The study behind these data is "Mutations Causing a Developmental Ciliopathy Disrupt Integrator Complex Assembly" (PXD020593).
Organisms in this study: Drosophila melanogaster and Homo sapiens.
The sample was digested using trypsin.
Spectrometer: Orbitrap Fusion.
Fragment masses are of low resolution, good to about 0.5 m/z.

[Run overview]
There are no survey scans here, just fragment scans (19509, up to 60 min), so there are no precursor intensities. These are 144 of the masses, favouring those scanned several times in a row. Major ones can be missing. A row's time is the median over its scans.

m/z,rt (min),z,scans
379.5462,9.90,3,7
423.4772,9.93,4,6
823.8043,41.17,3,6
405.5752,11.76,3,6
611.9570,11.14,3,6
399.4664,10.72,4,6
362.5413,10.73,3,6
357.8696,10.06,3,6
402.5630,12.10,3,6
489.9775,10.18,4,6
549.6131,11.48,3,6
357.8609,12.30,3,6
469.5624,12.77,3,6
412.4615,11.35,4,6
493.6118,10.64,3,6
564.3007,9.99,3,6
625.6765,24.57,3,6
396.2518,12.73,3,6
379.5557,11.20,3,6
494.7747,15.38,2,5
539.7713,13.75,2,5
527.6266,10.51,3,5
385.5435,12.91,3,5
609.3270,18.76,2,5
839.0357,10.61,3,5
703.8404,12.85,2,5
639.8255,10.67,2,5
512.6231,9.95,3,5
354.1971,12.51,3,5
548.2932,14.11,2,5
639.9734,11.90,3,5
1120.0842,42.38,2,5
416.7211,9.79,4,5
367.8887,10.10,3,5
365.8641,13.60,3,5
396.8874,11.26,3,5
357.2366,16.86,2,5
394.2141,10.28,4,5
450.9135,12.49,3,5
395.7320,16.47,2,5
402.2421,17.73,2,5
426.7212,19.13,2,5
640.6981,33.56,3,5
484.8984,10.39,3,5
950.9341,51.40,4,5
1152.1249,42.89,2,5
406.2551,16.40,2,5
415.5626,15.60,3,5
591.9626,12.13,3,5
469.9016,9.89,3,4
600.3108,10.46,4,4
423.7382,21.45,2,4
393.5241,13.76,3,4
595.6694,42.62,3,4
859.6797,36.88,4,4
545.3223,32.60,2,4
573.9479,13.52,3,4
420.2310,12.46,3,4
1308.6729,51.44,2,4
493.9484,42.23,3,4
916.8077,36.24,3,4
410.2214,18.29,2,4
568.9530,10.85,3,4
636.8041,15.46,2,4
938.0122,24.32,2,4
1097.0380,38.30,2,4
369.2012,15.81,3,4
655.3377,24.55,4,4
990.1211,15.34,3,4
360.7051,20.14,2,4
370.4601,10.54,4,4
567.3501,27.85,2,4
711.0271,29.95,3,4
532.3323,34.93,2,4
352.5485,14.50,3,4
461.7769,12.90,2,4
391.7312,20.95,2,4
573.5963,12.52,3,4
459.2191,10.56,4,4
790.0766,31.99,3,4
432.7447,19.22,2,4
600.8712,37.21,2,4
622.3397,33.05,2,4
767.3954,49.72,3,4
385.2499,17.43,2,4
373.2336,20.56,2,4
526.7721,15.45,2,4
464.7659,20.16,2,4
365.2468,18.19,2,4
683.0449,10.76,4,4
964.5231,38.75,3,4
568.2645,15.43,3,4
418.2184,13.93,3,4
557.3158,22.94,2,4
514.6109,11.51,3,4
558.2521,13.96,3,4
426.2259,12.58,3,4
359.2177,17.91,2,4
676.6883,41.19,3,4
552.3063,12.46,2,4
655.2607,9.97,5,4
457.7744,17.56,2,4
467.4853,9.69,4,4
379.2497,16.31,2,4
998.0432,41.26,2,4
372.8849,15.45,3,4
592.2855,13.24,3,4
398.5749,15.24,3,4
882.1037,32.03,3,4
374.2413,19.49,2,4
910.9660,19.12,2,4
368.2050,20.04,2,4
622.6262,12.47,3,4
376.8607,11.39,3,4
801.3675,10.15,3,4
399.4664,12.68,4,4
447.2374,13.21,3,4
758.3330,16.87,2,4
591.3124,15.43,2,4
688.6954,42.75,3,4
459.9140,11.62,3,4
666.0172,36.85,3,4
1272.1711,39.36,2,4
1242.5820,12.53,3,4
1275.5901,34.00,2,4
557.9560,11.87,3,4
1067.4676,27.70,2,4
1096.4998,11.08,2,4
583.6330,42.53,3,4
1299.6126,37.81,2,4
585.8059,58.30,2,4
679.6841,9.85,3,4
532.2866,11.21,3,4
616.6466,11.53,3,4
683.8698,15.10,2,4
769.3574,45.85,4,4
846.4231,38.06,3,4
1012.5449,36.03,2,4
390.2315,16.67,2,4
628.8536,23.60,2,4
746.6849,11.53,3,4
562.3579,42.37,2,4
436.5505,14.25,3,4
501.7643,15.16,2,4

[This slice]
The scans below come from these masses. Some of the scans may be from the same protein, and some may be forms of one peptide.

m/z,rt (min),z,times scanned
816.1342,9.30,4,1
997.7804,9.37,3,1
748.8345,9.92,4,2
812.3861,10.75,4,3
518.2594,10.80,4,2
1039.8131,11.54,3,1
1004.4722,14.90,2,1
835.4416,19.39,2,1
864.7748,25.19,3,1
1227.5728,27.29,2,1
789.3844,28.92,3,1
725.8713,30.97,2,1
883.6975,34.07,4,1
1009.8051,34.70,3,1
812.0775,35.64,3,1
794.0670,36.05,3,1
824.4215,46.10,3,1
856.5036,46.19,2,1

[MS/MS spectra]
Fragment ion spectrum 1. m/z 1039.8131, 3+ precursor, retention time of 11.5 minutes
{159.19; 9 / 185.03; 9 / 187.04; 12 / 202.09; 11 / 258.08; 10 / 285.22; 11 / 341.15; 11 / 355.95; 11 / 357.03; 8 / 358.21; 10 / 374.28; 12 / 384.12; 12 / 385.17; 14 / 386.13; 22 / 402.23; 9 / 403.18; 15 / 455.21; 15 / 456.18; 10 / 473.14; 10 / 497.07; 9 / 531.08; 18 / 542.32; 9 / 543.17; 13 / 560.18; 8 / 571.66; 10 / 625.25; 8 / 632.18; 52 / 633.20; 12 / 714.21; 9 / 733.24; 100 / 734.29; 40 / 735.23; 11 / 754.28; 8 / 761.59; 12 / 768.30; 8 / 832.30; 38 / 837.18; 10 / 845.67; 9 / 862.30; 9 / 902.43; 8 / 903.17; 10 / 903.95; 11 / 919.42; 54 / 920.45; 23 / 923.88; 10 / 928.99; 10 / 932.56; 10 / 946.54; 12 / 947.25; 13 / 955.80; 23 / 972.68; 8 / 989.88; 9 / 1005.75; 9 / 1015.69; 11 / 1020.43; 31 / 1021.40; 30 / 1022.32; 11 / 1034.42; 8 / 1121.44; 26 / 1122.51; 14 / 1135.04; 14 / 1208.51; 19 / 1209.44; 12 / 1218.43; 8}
Peak assignments: 403.18 y3 | 531.08 y4 | 632.18 y5 | 733.24 y6 | 832.30 y7 | 919.42 y8 | 1020.43 y9 | 1121.44 y10 | 1208.51 y11 | 187.04 b2 | 402.23 b4 | 473.14 b5 | 560.18 b6 | 1218.43 b12 | 768.30 b15++ | 955.80 b19++ | 258.08 y2-NH3 | 386.13 y3-NH3 | 902.43 y8-NH3 | 384.12 b4-H2O | 455.21 b5-H2O | 543.17 b6-NH3 | 946.54 b19-H2O++ | 989.88 b20-H2O++ | 633.20 y5 iso1 | 734.29 y6 iso1 | 920.45 y8 iso1 | 1122.51 y10 iso1 | 1209.44 y11 iso1
Interpretation: VSNTASTTSHMTTTNSSNSSTTSVTTQQQK (confident, 99%)
From: SD08724p (cindr, Q7YU85, Drosophila melanogaster)

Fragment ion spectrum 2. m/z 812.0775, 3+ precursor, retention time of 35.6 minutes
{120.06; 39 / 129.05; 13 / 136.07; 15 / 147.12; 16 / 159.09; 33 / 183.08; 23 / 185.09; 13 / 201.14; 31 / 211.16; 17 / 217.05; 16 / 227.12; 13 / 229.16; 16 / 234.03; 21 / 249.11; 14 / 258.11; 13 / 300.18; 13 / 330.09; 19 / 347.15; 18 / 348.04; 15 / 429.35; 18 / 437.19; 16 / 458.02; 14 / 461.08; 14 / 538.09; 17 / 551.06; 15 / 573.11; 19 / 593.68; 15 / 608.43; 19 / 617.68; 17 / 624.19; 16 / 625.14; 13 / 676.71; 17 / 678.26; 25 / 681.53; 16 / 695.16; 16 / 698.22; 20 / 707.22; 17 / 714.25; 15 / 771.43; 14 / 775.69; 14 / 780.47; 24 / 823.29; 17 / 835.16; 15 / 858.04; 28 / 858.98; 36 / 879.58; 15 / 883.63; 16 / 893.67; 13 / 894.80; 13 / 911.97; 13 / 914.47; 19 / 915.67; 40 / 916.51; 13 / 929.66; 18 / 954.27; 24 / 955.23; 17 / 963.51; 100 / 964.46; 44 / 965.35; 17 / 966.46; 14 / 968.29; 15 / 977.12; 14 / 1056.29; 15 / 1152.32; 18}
Peak assignments: 147.12 y1 | 347.15 y3 | 624.19 y11++ | 894.80 y16++ | 1152.32 y21++ | 461.08 b4 | 129.05 y1-H2O | 201.14 b2-H2O | 330.09 b3-H2O or y3-NH3 | 120.06 imm. F
Interpretation: MSELDALNTVLSETAEFHVVTK (probable, 90%)
From: Twenty-four, isoform B (tyf, Q9W4M7, Drosophila melanogaster)

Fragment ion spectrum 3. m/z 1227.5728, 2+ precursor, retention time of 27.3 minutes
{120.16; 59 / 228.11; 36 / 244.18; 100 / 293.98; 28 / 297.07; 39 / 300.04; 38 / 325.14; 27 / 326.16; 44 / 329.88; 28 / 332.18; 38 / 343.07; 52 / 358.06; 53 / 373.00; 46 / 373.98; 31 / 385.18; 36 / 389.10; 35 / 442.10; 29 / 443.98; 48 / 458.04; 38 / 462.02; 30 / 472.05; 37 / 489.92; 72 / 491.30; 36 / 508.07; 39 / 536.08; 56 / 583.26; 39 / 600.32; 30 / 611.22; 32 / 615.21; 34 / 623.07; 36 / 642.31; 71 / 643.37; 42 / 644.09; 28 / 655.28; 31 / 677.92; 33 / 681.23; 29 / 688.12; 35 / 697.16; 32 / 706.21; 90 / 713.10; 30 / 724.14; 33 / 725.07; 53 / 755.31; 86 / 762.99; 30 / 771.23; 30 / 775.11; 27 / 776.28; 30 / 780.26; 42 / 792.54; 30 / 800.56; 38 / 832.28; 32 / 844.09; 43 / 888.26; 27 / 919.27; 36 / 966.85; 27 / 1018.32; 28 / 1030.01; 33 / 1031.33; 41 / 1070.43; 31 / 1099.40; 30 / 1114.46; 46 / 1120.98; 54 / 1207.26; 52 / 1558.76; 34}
Peak assignments: 244.18 y2 | 358.06 y3 | 642.31 y6 | 755.31 y7 | 1031.33 y9 | 1558.76 y14 | 780.26 y14++ | 508.07 b5 | 623.07 b6 | 724.14 b7 | 343.07 b4-H2O | 706.21 b7-H2O | 120.16 imm. F
Interpretation: ESGSFDTGDPNTTNLYLGNLNPK (probable, 90%)
From: LD23810p (CG9346, Q7K0X5, Drosophila melanogaster)

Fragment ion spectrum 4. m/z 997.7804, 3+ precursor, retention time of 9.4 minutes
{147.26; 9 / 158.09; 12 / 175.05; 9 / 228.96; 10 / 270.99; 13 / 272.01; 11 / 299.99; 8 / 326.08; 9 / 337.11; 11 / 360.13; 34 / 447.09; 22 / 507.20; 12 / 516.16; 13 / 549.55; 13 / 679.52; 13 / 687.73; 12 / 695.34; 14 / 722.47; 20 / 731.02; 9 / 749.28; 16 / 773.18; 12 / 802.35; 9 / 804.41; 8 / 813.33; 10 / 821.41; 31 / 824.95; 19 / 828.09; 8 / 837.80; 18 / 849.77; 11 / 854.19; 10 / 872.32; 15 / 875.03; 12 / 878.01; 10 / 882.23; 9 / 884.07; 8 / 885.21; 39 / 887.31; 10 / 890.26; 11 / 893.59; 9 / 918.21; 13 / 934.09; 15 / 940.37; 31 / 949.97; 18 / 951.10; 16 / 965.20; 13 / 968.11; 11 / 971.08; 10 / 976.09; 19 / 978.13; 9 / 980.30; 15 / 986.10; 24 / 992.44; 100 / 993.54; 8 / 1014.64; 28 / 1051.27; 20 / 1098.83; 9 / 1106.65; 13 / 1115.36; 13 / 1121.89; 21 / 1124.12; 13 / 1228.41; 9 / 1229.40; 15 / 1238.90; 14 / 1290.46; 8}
Peak assignments: 507.20 y5 | 887.31 y8 | 1115.36 y10 | 1228.41 y11 | 722.47 y13++ | 773.18 y14++ | 821.41 y15++ | 885.21 y16++ | 949.97 y17++ | 1014.64 y18++ | 1229.40 y22++ | 360.13 b4 | 447.09 b5 | 749.28 b8 | 270.99 b3-H2O | 516.16 b6-H2O | 175.05 y1 or b2 | 1121.89 y20++ or b21++
Interpretation: SSNASSSQSQEEKPTSQLNNHQDASSSR (confident, 99%)
From: SD08724p (cindr, Q7YU85, Drosophila melanogaster)

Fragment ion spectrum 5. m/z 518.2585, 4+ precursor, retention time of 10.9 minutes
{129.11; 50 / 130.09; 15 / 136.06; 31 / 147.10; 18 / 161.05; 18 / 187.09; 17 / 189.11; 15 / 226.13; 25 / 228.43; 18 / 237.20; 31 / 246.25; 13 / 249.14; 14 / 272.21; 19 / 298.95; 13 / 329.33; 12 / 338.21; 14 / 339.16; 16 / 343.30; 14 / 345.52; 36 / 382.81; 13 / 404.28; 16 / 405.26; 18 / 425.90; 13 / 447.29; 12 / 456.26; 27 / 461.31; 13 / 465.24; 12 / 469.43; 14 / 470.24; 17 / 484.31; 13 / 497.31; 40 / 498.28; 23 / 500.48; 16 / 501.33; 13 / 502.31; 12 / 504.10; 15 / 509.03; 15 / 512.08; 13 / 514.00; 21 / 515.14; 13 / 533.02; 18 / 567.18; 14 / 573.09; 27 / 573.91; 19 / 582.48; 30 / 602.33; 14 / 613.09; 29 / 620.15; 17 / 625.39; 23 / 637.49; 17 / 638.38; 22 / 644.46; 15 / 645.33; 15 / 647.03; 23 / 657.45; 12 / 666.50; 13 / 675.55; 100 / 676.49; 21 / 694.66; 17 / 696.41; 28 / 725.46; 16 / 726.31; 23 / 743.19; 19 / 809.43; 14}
Peak assignments: 272.21 y2 | 497.31 y4 | 625.39 y5 | 696.41 y6 | 809.43 y7 | 469.43 y8++ | 345.52 y9+++ | 582.48 y10++ | 647.03 y11++ | 675.55 y12++ | 189.11 b2 | 620.15 b6 | 567.18 b11++ | 161.05 a2
Interpretation: TSDDNSTGEEPQLAKPKPR (confident, 99%)
From: SD08724p (cindr, Q7YU85, Drosophila melanogaster)

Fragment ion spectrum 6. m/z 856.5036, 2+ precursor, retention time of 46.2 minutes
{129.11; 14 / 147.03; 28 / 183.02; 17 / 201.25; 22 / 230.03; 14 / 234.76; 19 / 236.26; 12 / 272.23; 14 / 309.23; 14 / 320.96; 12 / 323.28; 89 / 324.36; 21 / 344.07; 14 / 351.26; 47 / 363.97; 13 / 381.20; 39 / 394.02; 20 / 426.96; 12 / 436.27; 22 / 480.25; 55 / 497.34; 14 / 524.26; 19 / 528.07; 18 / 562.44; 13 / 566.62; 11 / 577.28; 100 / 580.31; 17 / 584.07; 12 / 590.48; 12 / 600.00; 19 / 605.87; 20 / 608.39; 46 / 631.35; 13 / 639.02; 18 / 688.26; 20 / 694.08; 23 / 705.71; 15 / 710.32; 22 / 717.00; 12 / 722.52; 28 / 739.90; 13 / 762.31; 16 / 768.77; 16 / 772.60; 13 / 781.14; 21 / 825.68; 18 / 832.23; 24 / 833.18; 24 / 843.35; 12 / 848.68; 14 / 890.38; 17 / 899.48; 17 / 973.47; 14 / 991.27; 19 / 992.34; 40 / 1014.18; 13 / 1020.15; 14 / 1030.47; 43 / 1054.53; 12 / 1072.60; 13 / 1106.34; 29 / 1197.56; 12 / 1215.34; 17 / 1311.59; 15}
Peak assignments: 147.03 y1 | 608.39 y5 | 762.31 b7 | 890.38 b8 | 129.11 y1-H2O | 973.47 b9-H2O
Interpretation: SVSILVYKTLNTVFK (probable, 90%)
From: Slowpoke binding protein, isoform J (Slob, M9PB66, Drosophila melanogaster)

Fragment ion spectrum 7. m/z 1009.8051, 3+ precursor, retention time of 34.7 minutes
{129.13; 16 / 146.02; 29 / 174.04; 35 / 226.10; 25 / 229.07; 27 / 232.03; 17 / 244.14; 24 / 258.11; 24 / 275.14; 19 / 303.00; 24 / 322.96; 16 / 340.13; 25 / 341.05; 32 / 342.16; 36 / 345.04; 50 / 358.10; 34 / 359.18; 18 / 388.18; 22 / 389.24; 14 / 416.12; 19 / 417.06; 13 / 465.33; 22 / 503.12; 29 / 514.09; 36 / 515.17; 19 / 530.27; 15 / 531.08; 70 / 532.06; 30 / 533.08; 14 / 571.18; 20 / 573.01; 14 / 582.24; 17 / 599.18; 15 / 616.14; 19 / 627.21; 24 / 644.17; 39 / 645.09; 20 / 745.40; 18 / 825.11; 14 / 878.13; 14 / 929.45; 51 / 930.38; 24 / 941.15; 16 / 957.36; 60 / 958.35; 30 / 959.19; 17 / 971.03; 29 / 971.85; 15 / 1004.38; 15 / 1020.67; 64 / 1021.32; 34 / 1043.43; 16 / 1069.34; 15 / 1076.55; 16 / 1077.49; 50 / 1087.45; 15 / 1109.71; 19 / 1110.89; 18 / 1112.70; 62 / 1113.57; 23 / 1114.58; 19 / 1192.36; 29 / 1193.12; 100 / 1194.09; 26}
Peak assignments: 275.14 y2 | 388.18 y3 | 745.40 y6 | 957.36 y8 | 825.11 y14++ | 971.03 y16++ | 1020.67 y17++ | 1077.49 y18++ | 1112.70 y19++ | 1192.36 y20++ | 174.04 b1 | 303.00 b2 | 531.08 b4 | 644.17 b5 | 1087.45 b9 | 514.09 b4-NH3 | 146.02 a1 | 503.12 y4 or a4 | 616.14 a5 or y5 | 1069.34 b9-H2O or y9-NH3 | 532.06 b4 iso1 | 645.09 b5 iso1 | 958.35 y8 iso1
Interpretation: (+42.01)-MENNIC(+57.02)AIVEYEYAAKEPDELDLQK (confident, 99%)
From: SD08724p (cindr, Q7YU85, Drosophila melanogaster)

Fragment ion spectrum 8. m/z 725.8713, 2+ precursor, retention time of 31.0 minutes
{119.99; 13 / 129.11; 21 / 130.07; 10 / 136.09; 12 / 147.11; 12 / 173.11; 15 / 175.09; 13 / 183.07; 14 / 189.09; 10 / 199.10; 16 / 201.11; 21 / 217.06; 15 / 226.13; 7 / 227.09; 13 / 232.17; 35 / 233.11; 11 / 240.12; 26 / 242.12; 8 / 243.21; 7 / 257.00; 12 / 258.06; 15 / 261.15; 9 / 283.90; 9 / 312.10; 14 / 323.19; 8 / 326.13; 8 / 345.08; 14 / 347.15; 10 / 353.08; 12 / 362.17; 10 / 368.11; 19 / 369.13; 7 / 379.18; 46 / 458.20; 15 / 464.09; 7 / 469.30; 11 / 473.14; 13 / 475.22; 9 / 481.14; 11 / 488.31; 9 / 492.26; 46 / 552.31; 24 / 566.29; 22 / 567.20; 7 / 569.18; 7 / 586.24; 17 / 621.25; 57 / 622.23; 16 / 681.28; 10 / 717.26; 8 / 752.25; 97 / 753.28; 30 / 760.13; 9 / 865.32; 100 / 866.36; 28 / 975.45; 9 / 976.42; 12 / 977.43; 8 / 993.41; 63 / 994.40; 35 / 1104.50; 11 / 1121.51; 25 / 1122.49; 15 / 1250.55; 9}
Peak assignments: 175.09 y1 | 232.17 y2 | 379.18 y3 | 492.26 y4 | 621.25 y5 | 752.25 y6 | 865.32 y7 | 993.41 y8 | 1121.51 y9 | 1250.55 y10 | 201.11 b2 | 458.20 b4 | 586.24 b5 | 362.17 y3-NH3 | 475.22 y4-NH3 | 975.45 y8-H2O | 976.42 y8-NH3 | 1104.50 y9-NH3 | 183.07 b2-H2O | 312.10 b3-H2O | 569.18 b5-NH3 | 681.28 b6-H2O | 173.11 a2 | 119.99 imm. F | 622.23 y5 iso1 | 753.28 y6 iso1 | 866.36 y7 iso1 | 977.43 y8-NH3 iso1 | 994.40 y8 iso1 | 1122.49 y9 iso1
Interpretation: ISEQQLMEIFGR (confident, 99%)
From: LD23810p (CG9346, Q7K0X5, Drosophila melanogaster)

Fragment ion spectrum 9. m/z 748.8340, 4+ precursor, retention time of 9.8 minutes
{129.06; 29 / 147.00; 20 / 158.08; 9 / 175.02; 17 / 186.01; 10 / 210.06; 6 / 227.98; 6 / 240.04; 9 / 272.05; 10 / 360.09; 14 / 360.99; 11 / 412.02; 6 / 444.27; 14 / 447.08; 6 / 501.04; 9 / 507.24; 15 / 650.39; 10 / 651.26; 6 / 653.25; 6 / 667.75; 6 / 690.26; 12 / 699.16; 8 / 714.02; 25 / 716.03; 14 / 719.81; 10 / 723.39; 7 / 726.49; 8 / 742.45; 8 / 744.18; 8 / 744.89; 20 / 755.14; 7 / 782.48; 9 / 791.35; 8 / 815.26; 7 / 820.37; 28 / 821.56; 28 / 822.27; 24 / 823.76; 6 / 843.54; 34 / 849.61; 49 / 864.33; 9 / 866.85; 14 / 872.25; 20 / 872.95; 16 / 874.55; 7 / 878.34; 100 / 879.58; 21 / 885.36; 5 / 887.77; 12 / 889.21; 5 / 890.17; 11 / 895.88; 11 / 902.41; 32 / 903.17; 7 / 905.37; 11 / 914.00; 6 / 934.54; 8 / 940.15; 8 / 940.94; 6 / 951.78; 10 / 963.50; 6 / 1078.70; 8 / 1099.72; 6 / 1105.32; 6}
Peak assignments: 507.24 y5 | 444.27 y8++ | 821.56 y15++ | 885.36 y16++ | 1078.70 y19++ | 878.34 y24+++ | 272.05 b3-H2O | 716.03 b14-H2O++ | 147.00 a2 | 175.02 y1 or b2 | 791.35 y21+++ or b22+++ | 820.37 y22+++ or b9-NH3
Interpretation: SSN(+0.98)ASSSQSQEEKPTSQLNNHQDASSSR (possible, 45%) or SSNASSSQ(+0.98)SQEEKPTSQLNNHQDASSSR (unlikely, 15%) or SSNASSSQSQ(+0.98)EEKPTSQLNNHQDASSSR (unlikely, 10%) or SSNASSSQSQEEKPTSQLN(+0.98)NHQDASSSR (unlikely, 10%)
Too few site-determining ions to place the modification firmly.
From: SD08724p (cindr, Q7YU85, Drosophila melanogaster), if the peptide is right

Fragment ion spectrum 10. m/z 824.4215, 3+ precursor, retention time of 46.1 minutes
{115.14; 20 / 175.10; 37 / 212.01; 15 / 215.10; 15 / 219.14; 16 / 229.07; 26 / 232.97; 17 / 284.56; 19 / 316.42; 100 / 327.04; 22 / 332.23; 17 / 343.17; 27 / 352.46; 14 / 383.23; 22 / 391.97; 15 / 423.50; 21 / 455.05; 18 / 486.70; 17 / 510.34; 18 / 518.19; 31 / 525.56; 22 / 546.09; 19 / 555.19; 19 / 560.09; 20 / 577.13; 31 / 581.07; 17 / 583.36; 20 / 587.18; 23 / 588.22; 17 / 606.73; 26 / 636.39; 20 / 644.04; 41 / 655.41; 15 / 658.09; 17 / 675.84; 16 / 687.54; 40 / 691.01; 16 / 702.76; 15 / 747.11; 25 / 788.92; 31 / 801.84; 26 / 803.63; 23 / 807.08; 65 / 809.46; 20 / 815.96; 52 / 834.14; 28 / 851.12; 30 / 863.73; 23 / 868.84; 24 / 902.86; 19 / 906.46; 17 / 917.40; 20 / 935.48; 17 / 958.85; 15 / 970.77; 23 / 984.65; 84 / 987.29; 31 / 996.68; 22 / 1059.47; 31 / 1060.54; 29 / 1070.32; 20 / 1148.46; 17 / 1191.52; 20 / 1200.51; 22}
Peak assignments: no assignments
Interpretation: not identified

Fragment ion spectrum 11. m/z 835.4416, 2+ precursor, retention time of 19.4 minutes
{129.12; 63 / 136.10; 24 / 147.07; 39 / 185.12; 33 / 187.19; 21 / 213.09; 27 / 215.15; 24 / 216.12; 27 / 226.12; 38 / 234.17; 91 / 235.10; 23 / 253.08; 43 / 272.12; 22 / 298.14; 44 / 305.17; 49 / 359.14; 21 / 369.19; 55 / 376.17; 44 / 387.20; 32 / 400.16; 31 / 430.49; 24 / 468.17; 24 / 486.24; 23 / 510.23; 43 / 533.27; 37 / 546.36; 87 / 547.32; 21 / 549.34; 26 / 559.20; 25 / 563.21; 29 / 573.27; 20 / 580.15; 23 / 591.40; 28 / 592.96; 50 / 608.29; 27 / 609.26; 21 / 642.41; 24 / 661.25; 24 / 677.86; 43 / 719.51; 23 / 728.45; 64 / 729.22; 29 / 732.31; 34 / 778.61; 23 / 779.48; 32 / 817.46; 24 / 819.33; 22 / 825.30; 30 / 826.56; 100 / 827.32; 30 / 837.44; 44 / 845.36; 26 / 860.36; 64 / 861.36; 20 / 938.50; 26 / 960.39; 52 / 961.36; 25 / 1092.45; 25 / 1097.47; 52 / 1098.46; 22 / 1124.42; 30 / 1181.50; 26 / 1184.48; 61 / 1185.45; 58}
Peak assignments: 147.07 y1 | 234.17 y2 | 305.17 y3 | 376.17 y4 | 546.36 y6 | 661.25 y7 | 732.31 y8 | 845.36 y9 | 960.39 y10 | 1097.47 y11 | 549.34 y11++ | 1184.48 y12 | 592.96 y12++ | 642.41 y13++ | 677.86 y14++ | 728.45 y15++ | 215.15 b2 | 387.20 b4 | 486.24 b5 | 573.27 b6 | 825.30 b8 | 938.50 b9 | 1124.42 b11 | 1181.50 b12 | 591.40 b12++ | 129.12 y1-H2O | 216.12 y2-H2O | 298.14 b3-H2O | 369.19 b4-H2O | 468.17 b5-H2O | 187.19 a2 | 359.14 a4 or y4-NH3 | 826.56 precursor-H2O++ | 547.32 y6 iso1 | 961.36 y10 iso1 | 1098.46 y11 iso1
Interpretation: LTTAVSHDLADGLAASK (confident, 99%)
From: SD08724p (cindr, Q7YU85, Drosophila melanogaster)

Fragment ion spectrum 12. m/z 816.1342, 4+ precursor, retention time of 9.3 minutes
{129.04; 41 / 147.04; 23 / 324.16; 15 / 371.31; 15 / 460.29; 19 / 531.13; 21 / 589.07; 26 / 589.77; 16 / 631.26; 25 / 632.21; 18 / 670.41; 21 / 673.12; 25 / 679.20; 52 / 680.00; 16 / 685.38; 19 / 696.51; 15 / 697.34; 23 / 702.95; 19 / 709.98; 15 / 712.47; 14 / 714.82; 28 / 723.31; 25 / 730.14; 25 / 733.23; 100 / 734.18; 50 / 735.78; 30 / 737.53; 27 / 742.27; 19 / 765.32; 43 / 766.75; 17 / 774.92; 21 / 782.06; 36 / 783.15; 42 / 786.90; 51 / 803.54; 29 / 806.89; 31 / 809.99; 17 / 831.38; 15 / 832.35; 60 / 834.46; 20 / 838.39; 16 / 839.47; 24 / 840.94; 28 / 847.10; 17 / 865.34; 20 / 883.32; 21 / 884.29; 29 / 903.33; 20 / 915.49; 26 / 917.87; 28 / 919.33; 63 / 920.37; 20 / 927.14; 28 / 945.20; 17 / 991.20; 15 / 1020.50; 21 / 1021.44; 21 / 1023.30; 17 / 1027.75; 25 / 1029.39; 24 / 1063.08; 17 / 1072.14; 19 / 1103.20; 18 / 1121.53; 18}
Relative to scan 1, the neutral mass is about 144.09 Da heavier. The peaks in common include that scan's y4, y6, y7, y8 and y9. Moved by the same mass, divided by the ion's charge: scan 1's b19++ to 1027.75 (b20++ here).
Peak assignments: 147.04 y1 | 531.13 y4 | 733.23 y6 | 832.35 y7 | 919.33 y8 | 460.29 y8++ | 1020.50 y9 | 945.20 y27+++ | 631.26 b12++ | 783.15 b15++ | 883.32 b17++ | 927.14 b18++ | 1027.75 b20++ | 129.04 y1-H2O | 917.87 b18-H2O++ | 1121.53 y10 or b22++ | 734.18 y6 iso1 | 920.37 y8 iso1
Interpretation: KVSNTASTTSHM(+15.99)TTTNSSNSSTTSVTTQQQK (confident, 99%)
From: SD08724p (cindr, Q7YU85, Drosophila melanogaster)

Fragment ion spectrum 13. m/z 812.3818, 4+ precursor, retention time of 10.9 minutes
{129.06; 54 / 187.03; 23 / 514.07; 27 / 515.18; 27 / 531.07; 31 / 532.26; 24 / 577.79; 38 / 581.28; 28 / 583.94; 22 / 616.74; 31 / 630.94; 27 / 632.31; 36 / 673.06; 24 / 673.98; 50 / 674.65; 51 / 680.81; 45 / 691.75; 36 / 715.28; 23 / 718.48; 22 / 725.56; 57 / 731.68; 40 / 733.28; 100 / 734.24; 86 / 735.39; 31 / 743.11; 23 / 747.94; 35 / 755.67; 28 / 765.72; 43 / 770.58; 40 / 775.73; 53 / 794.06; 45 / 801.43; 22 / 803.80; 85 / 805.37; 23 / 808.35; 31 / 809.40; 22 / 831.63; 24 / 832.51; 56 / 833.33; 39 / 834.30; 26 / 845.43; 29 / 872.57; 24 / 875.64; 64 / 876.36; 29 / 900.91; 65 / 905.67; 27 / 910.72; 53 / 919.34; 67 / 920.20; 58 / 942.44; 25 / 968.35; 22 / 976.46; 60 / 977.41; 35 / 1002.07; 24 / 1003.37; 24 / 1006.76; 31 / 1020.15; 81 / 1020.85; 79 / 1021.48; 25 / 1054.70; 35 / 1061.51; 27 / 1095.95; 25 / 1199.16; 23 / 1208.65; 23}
Peak assignments: 531.07 y4 | 632.31 y5 | 733.28 y6 | 832.51 y7 | 919.34 y8 | 1208.65 y11 | 900.91 y17++ | 673.98 b13++ | 875.64 b17++ | 583.94 b17+++ | 976.46 b19++ | 1020.15 b20++ | 743.11 b22+++ | 129.06 y1-H2O | 1003.37 y9-NH3 | 1199.16 b24-H2O++ | 715.28 y6-H2O or b14-H2O++ | 872.57 b26+++ or b9-H2O
Interpretation: KVSNTASTTSHMTTTNSSN(+0.98)SSTTSVTTQQQK (possible, 45%) or KVSNTASTTSHMTTTN(+0.98)SSNSSTTSVTTQQQK (unlikely, 25%) or KVSN(+0.98)TASTTSHMTTTNSSNSSTTSVTTQQQK (unlikely, 10%)
Too few site-determining ions to place the modification firmly.
From: SD08724p (cindr, Q7YU85, Drosophila melanogaster), if the peptide is right

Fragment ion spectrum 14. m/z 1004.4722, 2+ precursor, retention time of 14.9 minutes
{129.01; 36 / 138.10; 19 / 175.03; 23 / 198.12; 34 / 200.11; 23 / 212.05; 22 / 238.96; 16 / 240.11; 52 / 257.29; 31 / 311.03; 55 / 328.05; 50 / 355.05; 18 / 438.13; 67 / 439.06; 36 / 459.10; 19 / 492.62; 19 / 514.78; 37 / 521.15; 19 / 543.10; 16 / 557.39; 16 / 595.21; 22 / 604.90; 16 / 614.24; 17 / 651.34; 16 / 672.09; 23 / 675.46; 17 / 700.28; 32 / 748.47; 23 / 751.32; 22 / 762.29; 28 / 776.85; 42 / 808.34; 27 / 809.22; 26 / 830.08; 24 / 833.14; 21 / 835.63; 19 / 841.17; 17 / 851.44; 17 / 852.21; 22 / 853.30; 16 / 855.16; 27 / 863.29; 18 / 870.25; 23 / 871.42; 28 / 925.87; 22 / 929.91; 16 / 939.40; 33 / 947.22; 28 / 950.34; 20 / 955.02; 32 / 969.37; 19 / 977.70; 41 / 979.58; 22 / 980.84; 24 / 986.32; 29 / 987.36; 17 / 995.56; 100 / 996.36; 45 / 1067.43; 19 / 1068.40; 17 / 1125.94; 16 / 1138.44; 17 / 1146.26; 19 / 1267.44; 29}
Peak assignments: 939.40 y10 | 996.36 y11 | 1067.43 y12 | 1138.44 y13 | 1267.44 y14 | 776.85 y17++ | 328.05 b3 | 870.25 b8 | 129.01 y1-H2O | 238.96 b2-H2O | 311.03 b3-NH3 | 438.13 b4-H2O | 852.21 b8-H2O | 995.56 precursor-H2O++
Interpretation: QQAQPSTEAAGGSFSGSVGNK (probable, 90%)
From: Twenty-four, isoform B (tyf, Q9W4M7, Drosophila melanogaster)

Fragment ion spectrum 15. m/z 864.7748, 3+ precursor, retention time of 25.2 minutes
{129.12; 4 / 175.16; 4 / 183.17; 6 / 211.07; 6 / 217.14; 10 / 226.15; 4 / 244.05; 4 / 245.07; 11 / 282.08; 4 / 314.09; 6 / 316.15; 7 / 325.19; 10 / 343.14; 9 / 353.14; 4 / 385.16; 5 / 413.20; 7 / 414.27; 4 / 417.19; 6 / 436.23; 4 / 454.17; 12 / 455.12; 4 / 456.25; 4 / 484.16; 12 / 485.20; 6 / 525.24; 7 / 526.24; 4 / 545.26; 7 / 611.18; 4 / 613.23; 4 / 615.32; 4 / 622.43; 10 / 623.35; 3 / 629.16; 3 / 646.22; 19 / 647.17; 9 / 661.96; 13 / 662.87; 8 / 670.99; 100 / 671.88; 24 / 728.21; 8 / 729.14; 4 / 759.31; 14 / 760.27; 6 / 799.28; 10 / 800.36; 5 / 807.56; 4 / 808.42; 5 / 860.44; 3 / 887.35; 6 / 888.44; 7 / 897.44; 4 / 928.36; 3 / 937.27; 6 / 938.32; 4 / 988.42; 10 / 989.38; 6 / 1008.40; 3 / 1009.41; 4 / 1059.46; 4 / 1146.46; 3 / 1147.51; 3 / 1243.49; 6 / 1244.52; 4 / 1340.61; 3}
Peak assignments: 175.16 y1 | 417.19 y3 | 545.26 y4 | 646.22 y5 | 759.31 y6 | 887.35 y7 | 988.42 y8 | 1059.46 y9 | 1146.46 y10 | 1243.49 y11 | 622.43 y11++ | 1340.61 y12 | 670.99 y12++ | 897.44 y16++ | 245.07 b2 | 316.15 b3 | 413.20 b4 | 728.21 b7 | 799.28 b8 | 1009.41 b10 | 661.96 y12-H2O++ | 611.18 b6-H2O | 217.14 a2 | 385.16 a4 | 647.17 y5 iso1 | 729.14 b7 iso1 | 760.27 y6 iso1 | 800.36 b8 iso1 | 989.38 y8 iso1 | 1244.52 y11 iso1
Interpretation: MLAPSEVAPINEPPSATQITQNQR (confident, 99%)
From: SD08724p (cindr, Q7YU85, Drosophila melanogaster)

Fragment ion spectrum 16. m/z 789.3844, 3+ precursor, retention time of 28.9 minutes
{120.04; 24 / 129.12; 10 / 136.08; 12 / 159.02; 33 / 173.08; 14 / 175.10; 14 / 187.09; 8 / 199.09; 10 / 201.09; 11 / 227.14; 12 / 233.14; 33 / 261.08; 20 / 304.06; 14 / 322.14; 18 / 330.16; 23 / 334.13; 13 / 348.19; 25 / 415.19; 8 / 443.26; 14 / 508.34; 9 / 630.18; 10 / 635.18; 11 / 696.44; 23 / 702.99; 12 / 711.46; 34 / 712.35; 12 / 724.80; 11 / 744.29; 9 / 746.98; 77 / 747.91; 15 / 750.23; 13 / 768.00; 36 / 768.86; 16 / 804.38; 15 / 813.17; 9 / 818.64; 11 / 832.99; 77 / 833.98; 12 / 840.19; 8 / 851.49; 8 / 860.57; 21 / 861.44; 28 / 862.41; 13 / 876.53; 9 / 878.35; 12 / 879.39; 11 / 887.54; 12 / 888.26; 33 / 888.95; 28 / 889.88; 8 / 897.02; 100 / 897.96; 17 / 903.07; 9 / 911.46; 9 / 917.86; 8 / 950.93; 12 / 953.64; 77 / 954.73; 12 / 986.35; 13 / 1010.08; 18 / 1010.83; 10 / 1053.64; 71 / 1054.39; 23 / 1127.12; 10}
Peak assignments: 175.10 y1 | 322.14 y2 | 696.44 y10++ | 746.98 y11++ | 804.38 y12++ | 832.99 y13++ | 897.02 y14++ | 953.64 y15++ | 1010.08 y16++ | 1053.64 y17++ | 1127.12 y18++ | 261.08 b2 | 348.19 b3 | 304.06 y2-H2O | 330.16 b3-H2O | 443.26 b4-H2O | 233.14 a2 | 120.04 imm. F | 159.02 imm. W
Interpretation: LFSLLQGDTPNEWREEEFR (confident, 99%)
From: LD23810p (CG9346, Q7K0X5, Drosophila melanogaster)

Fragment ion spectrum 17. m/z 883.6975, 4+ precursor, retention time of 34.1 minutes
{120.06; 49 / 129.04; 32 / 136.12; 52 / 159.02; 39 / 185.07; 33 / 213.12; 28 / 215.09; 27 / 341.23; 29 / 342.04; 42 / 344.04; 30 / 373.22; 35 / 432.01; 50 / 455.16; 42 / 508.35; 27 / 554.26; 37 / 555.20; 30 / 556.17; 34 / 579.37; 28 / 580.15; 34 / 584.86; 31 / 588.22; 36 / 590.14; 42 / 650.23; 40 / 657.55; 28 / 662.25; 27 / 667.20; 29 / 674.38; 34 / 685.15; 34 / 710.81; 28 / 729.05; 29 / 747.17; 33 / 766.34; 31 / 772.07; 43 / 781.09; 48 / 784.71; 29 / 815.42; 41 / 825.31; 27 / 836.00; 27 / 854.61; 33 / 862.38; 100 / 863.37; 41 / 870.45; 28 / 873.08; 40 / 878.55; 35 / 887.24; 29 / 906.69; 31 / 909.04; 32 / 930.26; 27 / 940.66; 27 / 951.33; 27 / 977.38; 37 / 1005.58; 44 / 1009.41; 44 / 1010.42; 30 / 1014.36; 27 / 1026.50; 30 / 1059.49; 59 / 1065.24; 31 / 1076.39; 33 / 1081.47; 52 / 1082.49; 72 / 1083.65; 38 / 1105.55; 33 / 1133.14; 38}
Peak assignments: 579.37 y5 | 650.23 y6 | 862.38 y8 | 977.38 y9 | 1076.39 y10 | 1105.55 y20++ | 342.04 b6++ | 662.25 b12++ | 129.04 y1-H2O | 120.06 imm. F | 136.12 imm. Y | 159.02 imm. W | 863.37 y8 iso1
Interpretation: N(+0.98)GPVWKPPIANFYTQGMPDELVVDPDAPVVHK (probable, 85%)
From: LD23810p (CG9346, Q7K0X5, Drosophila melanogaster)

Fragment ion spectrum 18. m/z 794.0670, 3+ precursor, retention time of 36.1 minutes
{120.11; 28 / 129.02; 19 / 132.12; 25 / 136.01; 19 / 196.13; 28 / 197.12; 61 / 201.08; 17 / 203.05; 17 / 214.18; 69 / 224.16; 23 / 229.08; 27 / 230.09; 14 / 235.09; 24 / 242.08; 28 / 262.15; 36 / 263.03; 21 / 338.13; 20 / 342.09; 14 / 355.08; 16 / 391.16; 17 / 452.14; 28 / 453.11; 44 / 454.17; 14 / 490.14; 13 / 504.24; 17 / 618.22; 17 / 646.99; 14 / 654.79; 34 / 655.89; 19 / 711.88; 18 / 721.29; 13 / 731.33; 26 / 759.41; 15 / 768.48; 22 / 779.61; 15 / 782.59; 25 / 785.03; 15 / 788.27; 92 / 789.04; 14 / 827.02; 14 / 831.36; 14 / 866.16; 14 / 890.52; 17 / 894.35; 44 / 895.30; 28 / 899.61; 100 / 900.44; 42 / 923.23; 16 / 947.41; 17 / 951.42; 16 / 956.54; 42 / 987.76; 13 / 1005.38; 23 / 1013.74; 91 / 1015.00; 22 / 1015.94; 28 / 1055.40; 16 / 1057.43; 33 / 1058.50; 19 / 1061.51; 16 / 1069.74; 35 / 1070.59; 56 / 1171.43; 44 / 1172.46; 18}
Peak assignments: 262.15 y2 | 391.16 y3 | 196.13 y3++ | 504.24 y4 | 618.22 y5 | 731.33 y6 | 894.35 y7 | 1057.43 y8 | 1171.43 y9 | 654.79 y10++ | 768.48 y12++ | 899.61 y14++ | 1013.74 y16++ | 1069.74 y17++ | 242.08 b2 | 355.08 b3 | 759.41 y12-H2O++ | 890.52 y14-H2O++ | 224.16 b2-H2O | 338.13 b3-NH3 | 452.14 b4-H2O | 214.18 a2 | 788.27 precursor-H2O+++ | 120.11 imm. F | 136.01 imm. Y | 895.30 y7 iso1 | 1058.50 y8 iso1 | 1172.46 y9 iso1
Interpretation: QLLDIFDNLHNYYLNIESR (confident, 99%)
From: LD23810p (CG9346, Q7K0X5, Drosophila melanogaster)

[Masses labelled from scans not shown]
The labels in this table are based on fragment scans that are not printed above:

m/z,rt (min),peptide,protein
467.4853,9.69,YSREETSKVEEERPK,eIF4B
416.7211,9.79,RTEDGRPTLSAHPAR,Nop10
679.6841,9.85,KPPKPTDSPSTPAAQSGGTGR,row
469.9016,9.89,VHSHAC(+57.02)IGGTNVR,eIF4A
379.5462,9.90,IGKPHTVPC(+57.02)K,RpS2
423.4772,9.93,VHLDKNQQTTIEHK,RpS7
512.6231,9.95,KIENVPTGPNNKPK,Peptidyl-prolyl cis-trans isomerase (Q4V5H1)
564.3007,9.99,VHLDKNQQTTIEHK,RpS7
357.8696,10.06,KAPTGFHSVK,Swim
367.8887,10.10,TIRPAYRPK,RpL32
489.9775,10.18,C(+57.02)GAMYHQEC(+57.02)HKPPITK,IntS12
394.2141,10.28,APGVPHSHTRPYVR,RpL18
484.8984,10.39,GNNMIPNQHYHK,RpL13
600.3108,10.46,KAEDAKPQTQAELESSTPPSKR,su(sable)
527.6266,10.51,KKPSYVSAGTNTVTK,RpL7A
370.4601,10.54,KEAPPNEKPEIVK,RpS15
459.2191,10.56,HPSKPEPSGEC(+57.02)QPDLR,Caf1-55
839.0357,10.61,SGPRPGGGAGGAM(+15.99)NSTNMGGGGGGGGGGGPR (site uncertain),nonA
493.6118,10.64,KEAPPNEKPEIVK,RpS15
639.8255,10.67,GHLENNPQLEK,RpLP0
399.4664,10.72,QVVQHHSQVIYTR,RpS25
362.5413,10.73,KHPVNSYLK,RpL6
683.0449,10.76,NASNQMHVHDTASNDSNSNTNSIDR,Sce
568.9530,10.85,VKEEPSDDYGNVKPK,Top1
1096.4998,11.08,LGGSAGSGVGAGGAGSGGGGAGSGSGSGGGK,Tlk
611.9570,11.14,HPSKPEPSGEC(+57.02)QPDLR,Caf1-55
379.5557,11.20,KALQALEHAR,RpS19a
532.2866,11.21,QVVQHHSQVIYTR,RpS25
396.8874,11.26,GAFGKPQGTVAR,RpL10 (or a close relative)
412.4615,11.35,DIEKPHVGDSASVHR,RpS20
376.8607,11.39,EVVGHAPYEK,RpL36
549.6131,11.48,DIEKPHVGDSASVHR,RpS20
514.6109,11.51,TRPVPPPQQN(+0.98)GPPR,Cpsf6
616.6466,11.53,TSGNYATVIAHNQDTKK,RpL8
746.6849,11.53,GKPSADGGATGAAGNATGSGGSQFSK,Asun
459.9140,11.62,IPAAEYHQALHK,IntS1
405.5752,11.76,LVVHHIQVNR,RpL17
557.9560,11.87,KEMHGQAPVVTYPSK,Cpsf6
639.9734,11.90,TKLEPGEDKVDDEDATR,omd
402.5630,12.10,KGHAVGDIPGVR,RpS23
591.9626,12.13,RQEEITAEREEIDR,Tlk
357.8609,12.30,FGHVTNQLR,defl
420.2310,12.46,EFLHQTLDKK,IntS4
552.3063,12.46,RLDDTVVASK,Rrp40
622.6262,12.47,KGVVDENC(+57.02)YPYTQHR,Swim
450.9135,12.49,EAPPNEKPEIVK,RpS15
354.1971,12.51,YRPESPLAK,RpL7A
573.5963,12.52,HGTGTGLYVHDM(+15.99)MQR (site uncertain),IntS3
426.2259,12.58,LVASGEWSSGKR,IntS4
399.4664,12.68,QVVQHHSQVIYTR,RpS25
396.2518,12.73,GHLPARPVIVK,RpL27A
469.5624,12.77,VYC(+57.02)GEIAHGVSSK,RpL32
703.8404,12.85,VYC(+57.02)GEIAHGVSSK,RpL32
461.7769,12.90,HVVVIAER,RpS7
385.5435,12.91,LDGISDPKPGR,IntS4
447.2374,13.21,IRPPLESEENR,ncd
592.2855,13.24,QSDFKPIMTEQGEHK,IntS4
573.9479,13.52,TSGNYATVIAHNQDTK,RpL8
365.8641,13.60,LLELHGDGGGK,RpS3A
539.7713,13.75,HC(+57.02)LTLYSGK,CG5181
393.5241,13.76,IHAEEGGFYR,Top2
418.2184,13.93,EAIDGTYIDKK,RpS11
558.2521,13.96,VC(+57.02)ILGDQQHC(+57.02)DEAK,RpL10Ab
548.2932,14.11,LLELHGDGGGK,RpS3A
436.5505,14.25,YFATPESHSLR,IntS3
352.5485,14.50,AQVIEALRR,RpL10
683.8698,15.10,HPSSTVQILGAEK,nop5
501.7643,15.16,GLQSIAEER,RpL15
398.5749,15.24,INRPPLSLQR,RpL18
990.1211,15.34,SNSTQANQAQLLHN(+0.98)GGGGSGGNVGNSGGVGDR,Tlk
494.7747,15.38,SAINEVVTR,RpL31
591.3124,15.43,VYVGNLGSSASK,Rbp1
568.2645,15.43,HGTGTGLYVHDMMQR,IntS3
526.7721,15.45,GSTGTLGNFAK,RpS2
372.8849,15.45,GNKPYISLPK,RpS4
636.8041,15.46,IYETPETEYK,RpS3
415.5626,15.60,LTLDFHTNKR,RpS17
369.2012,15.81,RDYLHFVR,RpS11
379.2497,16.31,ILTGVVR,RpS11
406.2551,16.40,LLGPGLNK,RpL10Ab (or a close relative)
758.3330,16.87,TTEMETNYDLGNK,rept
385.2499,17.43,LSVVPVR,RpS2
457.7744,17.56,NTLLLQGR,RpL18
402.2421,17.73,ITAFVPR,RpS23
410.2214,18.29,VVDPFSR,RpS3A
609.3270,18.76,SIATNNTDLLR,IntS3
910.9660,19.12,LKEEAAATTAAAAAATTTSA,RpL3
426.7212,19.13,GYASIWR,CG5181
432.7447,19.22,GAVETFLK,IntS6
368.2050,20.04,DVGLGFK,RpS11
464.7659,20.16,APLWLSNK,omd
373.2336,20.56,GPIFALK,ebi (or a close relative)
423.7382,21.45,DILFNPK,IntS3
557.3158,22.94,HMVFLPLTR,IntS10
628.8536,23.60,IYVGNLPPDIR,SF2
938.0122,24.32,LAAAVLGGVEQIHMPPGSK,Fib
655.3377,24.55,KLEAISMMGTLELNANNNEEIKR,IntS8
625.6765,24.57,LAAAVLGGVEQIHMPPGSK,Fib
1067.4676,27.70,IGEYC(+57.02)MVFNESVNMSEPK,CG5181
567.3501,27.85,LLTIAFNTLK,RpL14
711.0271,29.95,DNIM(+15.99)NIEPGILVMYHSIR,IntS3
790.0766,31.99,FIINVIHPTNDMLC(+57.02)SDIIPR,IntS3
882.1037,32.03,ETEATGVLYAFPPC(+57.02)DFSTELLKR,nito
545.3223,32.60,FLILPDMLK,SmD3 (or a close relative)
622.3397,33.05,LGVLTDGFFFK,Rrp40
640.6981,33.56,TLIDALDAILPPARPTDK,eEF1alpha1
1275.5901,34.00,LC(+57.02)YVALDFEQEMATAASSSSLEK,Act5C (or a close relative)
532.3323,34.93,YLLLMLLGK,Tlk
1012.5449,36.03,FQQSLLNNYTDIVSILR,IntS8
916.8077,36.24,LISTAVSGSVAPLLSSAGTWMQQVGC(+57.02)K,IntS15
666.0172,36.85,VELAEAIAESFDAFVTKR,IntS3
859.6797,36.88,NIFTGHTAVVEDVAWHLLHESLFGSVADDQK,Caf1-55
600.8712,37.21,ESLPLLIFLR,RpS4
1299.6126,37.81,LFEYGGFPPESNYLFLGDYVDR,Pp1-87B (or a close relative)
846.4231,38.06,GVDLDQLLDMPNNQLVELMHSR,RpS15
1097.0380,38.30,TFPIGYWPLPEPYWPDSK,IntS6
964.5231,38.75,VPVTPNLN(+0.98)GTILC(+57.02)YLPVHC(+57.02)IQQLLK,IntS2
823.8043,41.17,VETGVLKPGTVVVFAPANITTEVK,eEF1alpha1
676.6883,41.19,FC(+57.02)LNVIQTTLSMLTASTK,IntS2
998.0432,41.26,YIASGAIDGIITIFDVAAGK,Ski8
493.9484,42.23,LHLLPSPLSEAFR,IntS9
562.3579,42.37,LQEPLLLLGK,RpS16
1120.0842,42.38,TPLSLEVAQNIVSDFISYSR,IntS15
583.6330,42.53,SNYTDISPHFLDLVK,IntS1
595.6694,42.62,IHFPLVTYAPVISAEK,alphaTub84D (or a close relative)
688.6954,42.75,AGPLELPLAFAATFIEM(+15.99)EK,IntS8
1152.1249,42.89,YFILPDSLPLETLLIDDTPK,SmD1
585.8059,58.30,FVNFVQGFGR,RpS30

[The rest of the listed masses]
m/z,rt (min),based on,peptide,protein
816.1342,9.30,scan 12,KVSNTASTTSHM(+15.99)TTTNSSNSSTTSVTTQQQK,cindr
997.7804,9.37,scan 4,SSNASSSQSQEEKPTSQLNNHQDASSSR,cindr
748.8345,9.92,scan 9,SSN(+0.98)ASSSQSQEEKPTSQLNNHQDASSSR (only a guess),"cindr, if the peptide is right"
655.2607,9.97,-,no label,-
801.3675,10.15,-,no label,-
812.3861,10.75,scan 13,KVSNTASTTSHMTTTNSSN(+0.98)SSTTSVTTQQQK (only a guess),"cindr, if the peptide is right"
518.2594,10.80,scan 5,TSDDNSTGEEPQLAKPKPR,cindr
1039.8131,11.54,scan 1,VSNTASTTSHMTTTNSSNSSTTSVTTQQQK,cindr
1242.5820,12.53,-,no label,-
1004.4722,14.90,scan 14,QQAQPSTEAAGGSFSGSVGNK,tyf
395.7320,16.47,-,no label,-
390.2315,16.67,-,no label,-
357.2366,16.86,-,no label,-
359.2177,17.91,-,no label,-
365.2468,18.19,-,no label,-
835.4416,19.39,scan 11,LTTAVSHDLADGLAASK,cindr
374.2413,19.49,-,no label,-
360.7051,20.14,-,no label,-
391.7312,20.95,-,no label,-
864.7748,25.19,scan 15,MLAPSEVAPINEPPSATQITQNQR,cindr
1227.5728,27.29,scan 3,ESGSFDTGDPNTTNLYLGNLNPK,LD23810p (Q7K0X5)
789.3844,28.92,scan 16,LFSLLQGDTPNEWREEEFR,LD23810p (Q7K0X5)
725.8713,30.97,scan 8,ISEQQLMEIFGR,LD23810p (Q7K0X5)
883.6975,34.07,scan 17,N(+0.98)GPVWKPPIANFYTQGMPDELVVDPDAPVVHK,LD23810p (Q7K0X5)
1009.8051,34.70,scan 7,(+42.01)-MENNIC(+57.02)AIVEYEYAAKEPDELDLQK,cindr
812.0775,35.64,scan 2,MSELDALNTVLSETAEFHVVTK,tyf
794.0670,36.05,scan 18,QLLDIFDNLHNYYLNIESR,LD23810p (Q7K0X5)
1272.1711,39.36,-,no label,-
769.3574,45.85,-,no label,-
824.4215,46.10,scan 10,no label,-
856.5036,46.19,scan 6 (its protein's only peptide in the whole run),SVSILVYKTLNTVFK,Slob (rests on one peptide)
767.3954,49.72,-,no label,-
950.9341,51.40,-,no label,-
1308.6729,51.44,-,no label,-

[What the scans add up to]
- Scans 1, 4, 5, 7, 11, 12 and 15: 7 peptides of SD08724p (cindr, Q7YU85, Drosophila melanogaster). These scans cover residues 1-25, 309-363, 532-548, 649-667 and 800-827 of its 880 residues. Scans 9 and 13 may belong here too.
- Scans 2 and 14: 2 peptides of Twenty-four, isoform B (tyf, Q9W4M7, Drosophila melanogaster). These scans cover residues 414-434 and 968-989 of its 1911 residues.
- Scans 3, 8, 16, 17 and 18: 5 peptides of LD23810p (CG9346, Q7K0X5, Drosophila melanogaster). These scans cover residues 204-238, 422-440, 444-475 and 566-584 of its 958 residues.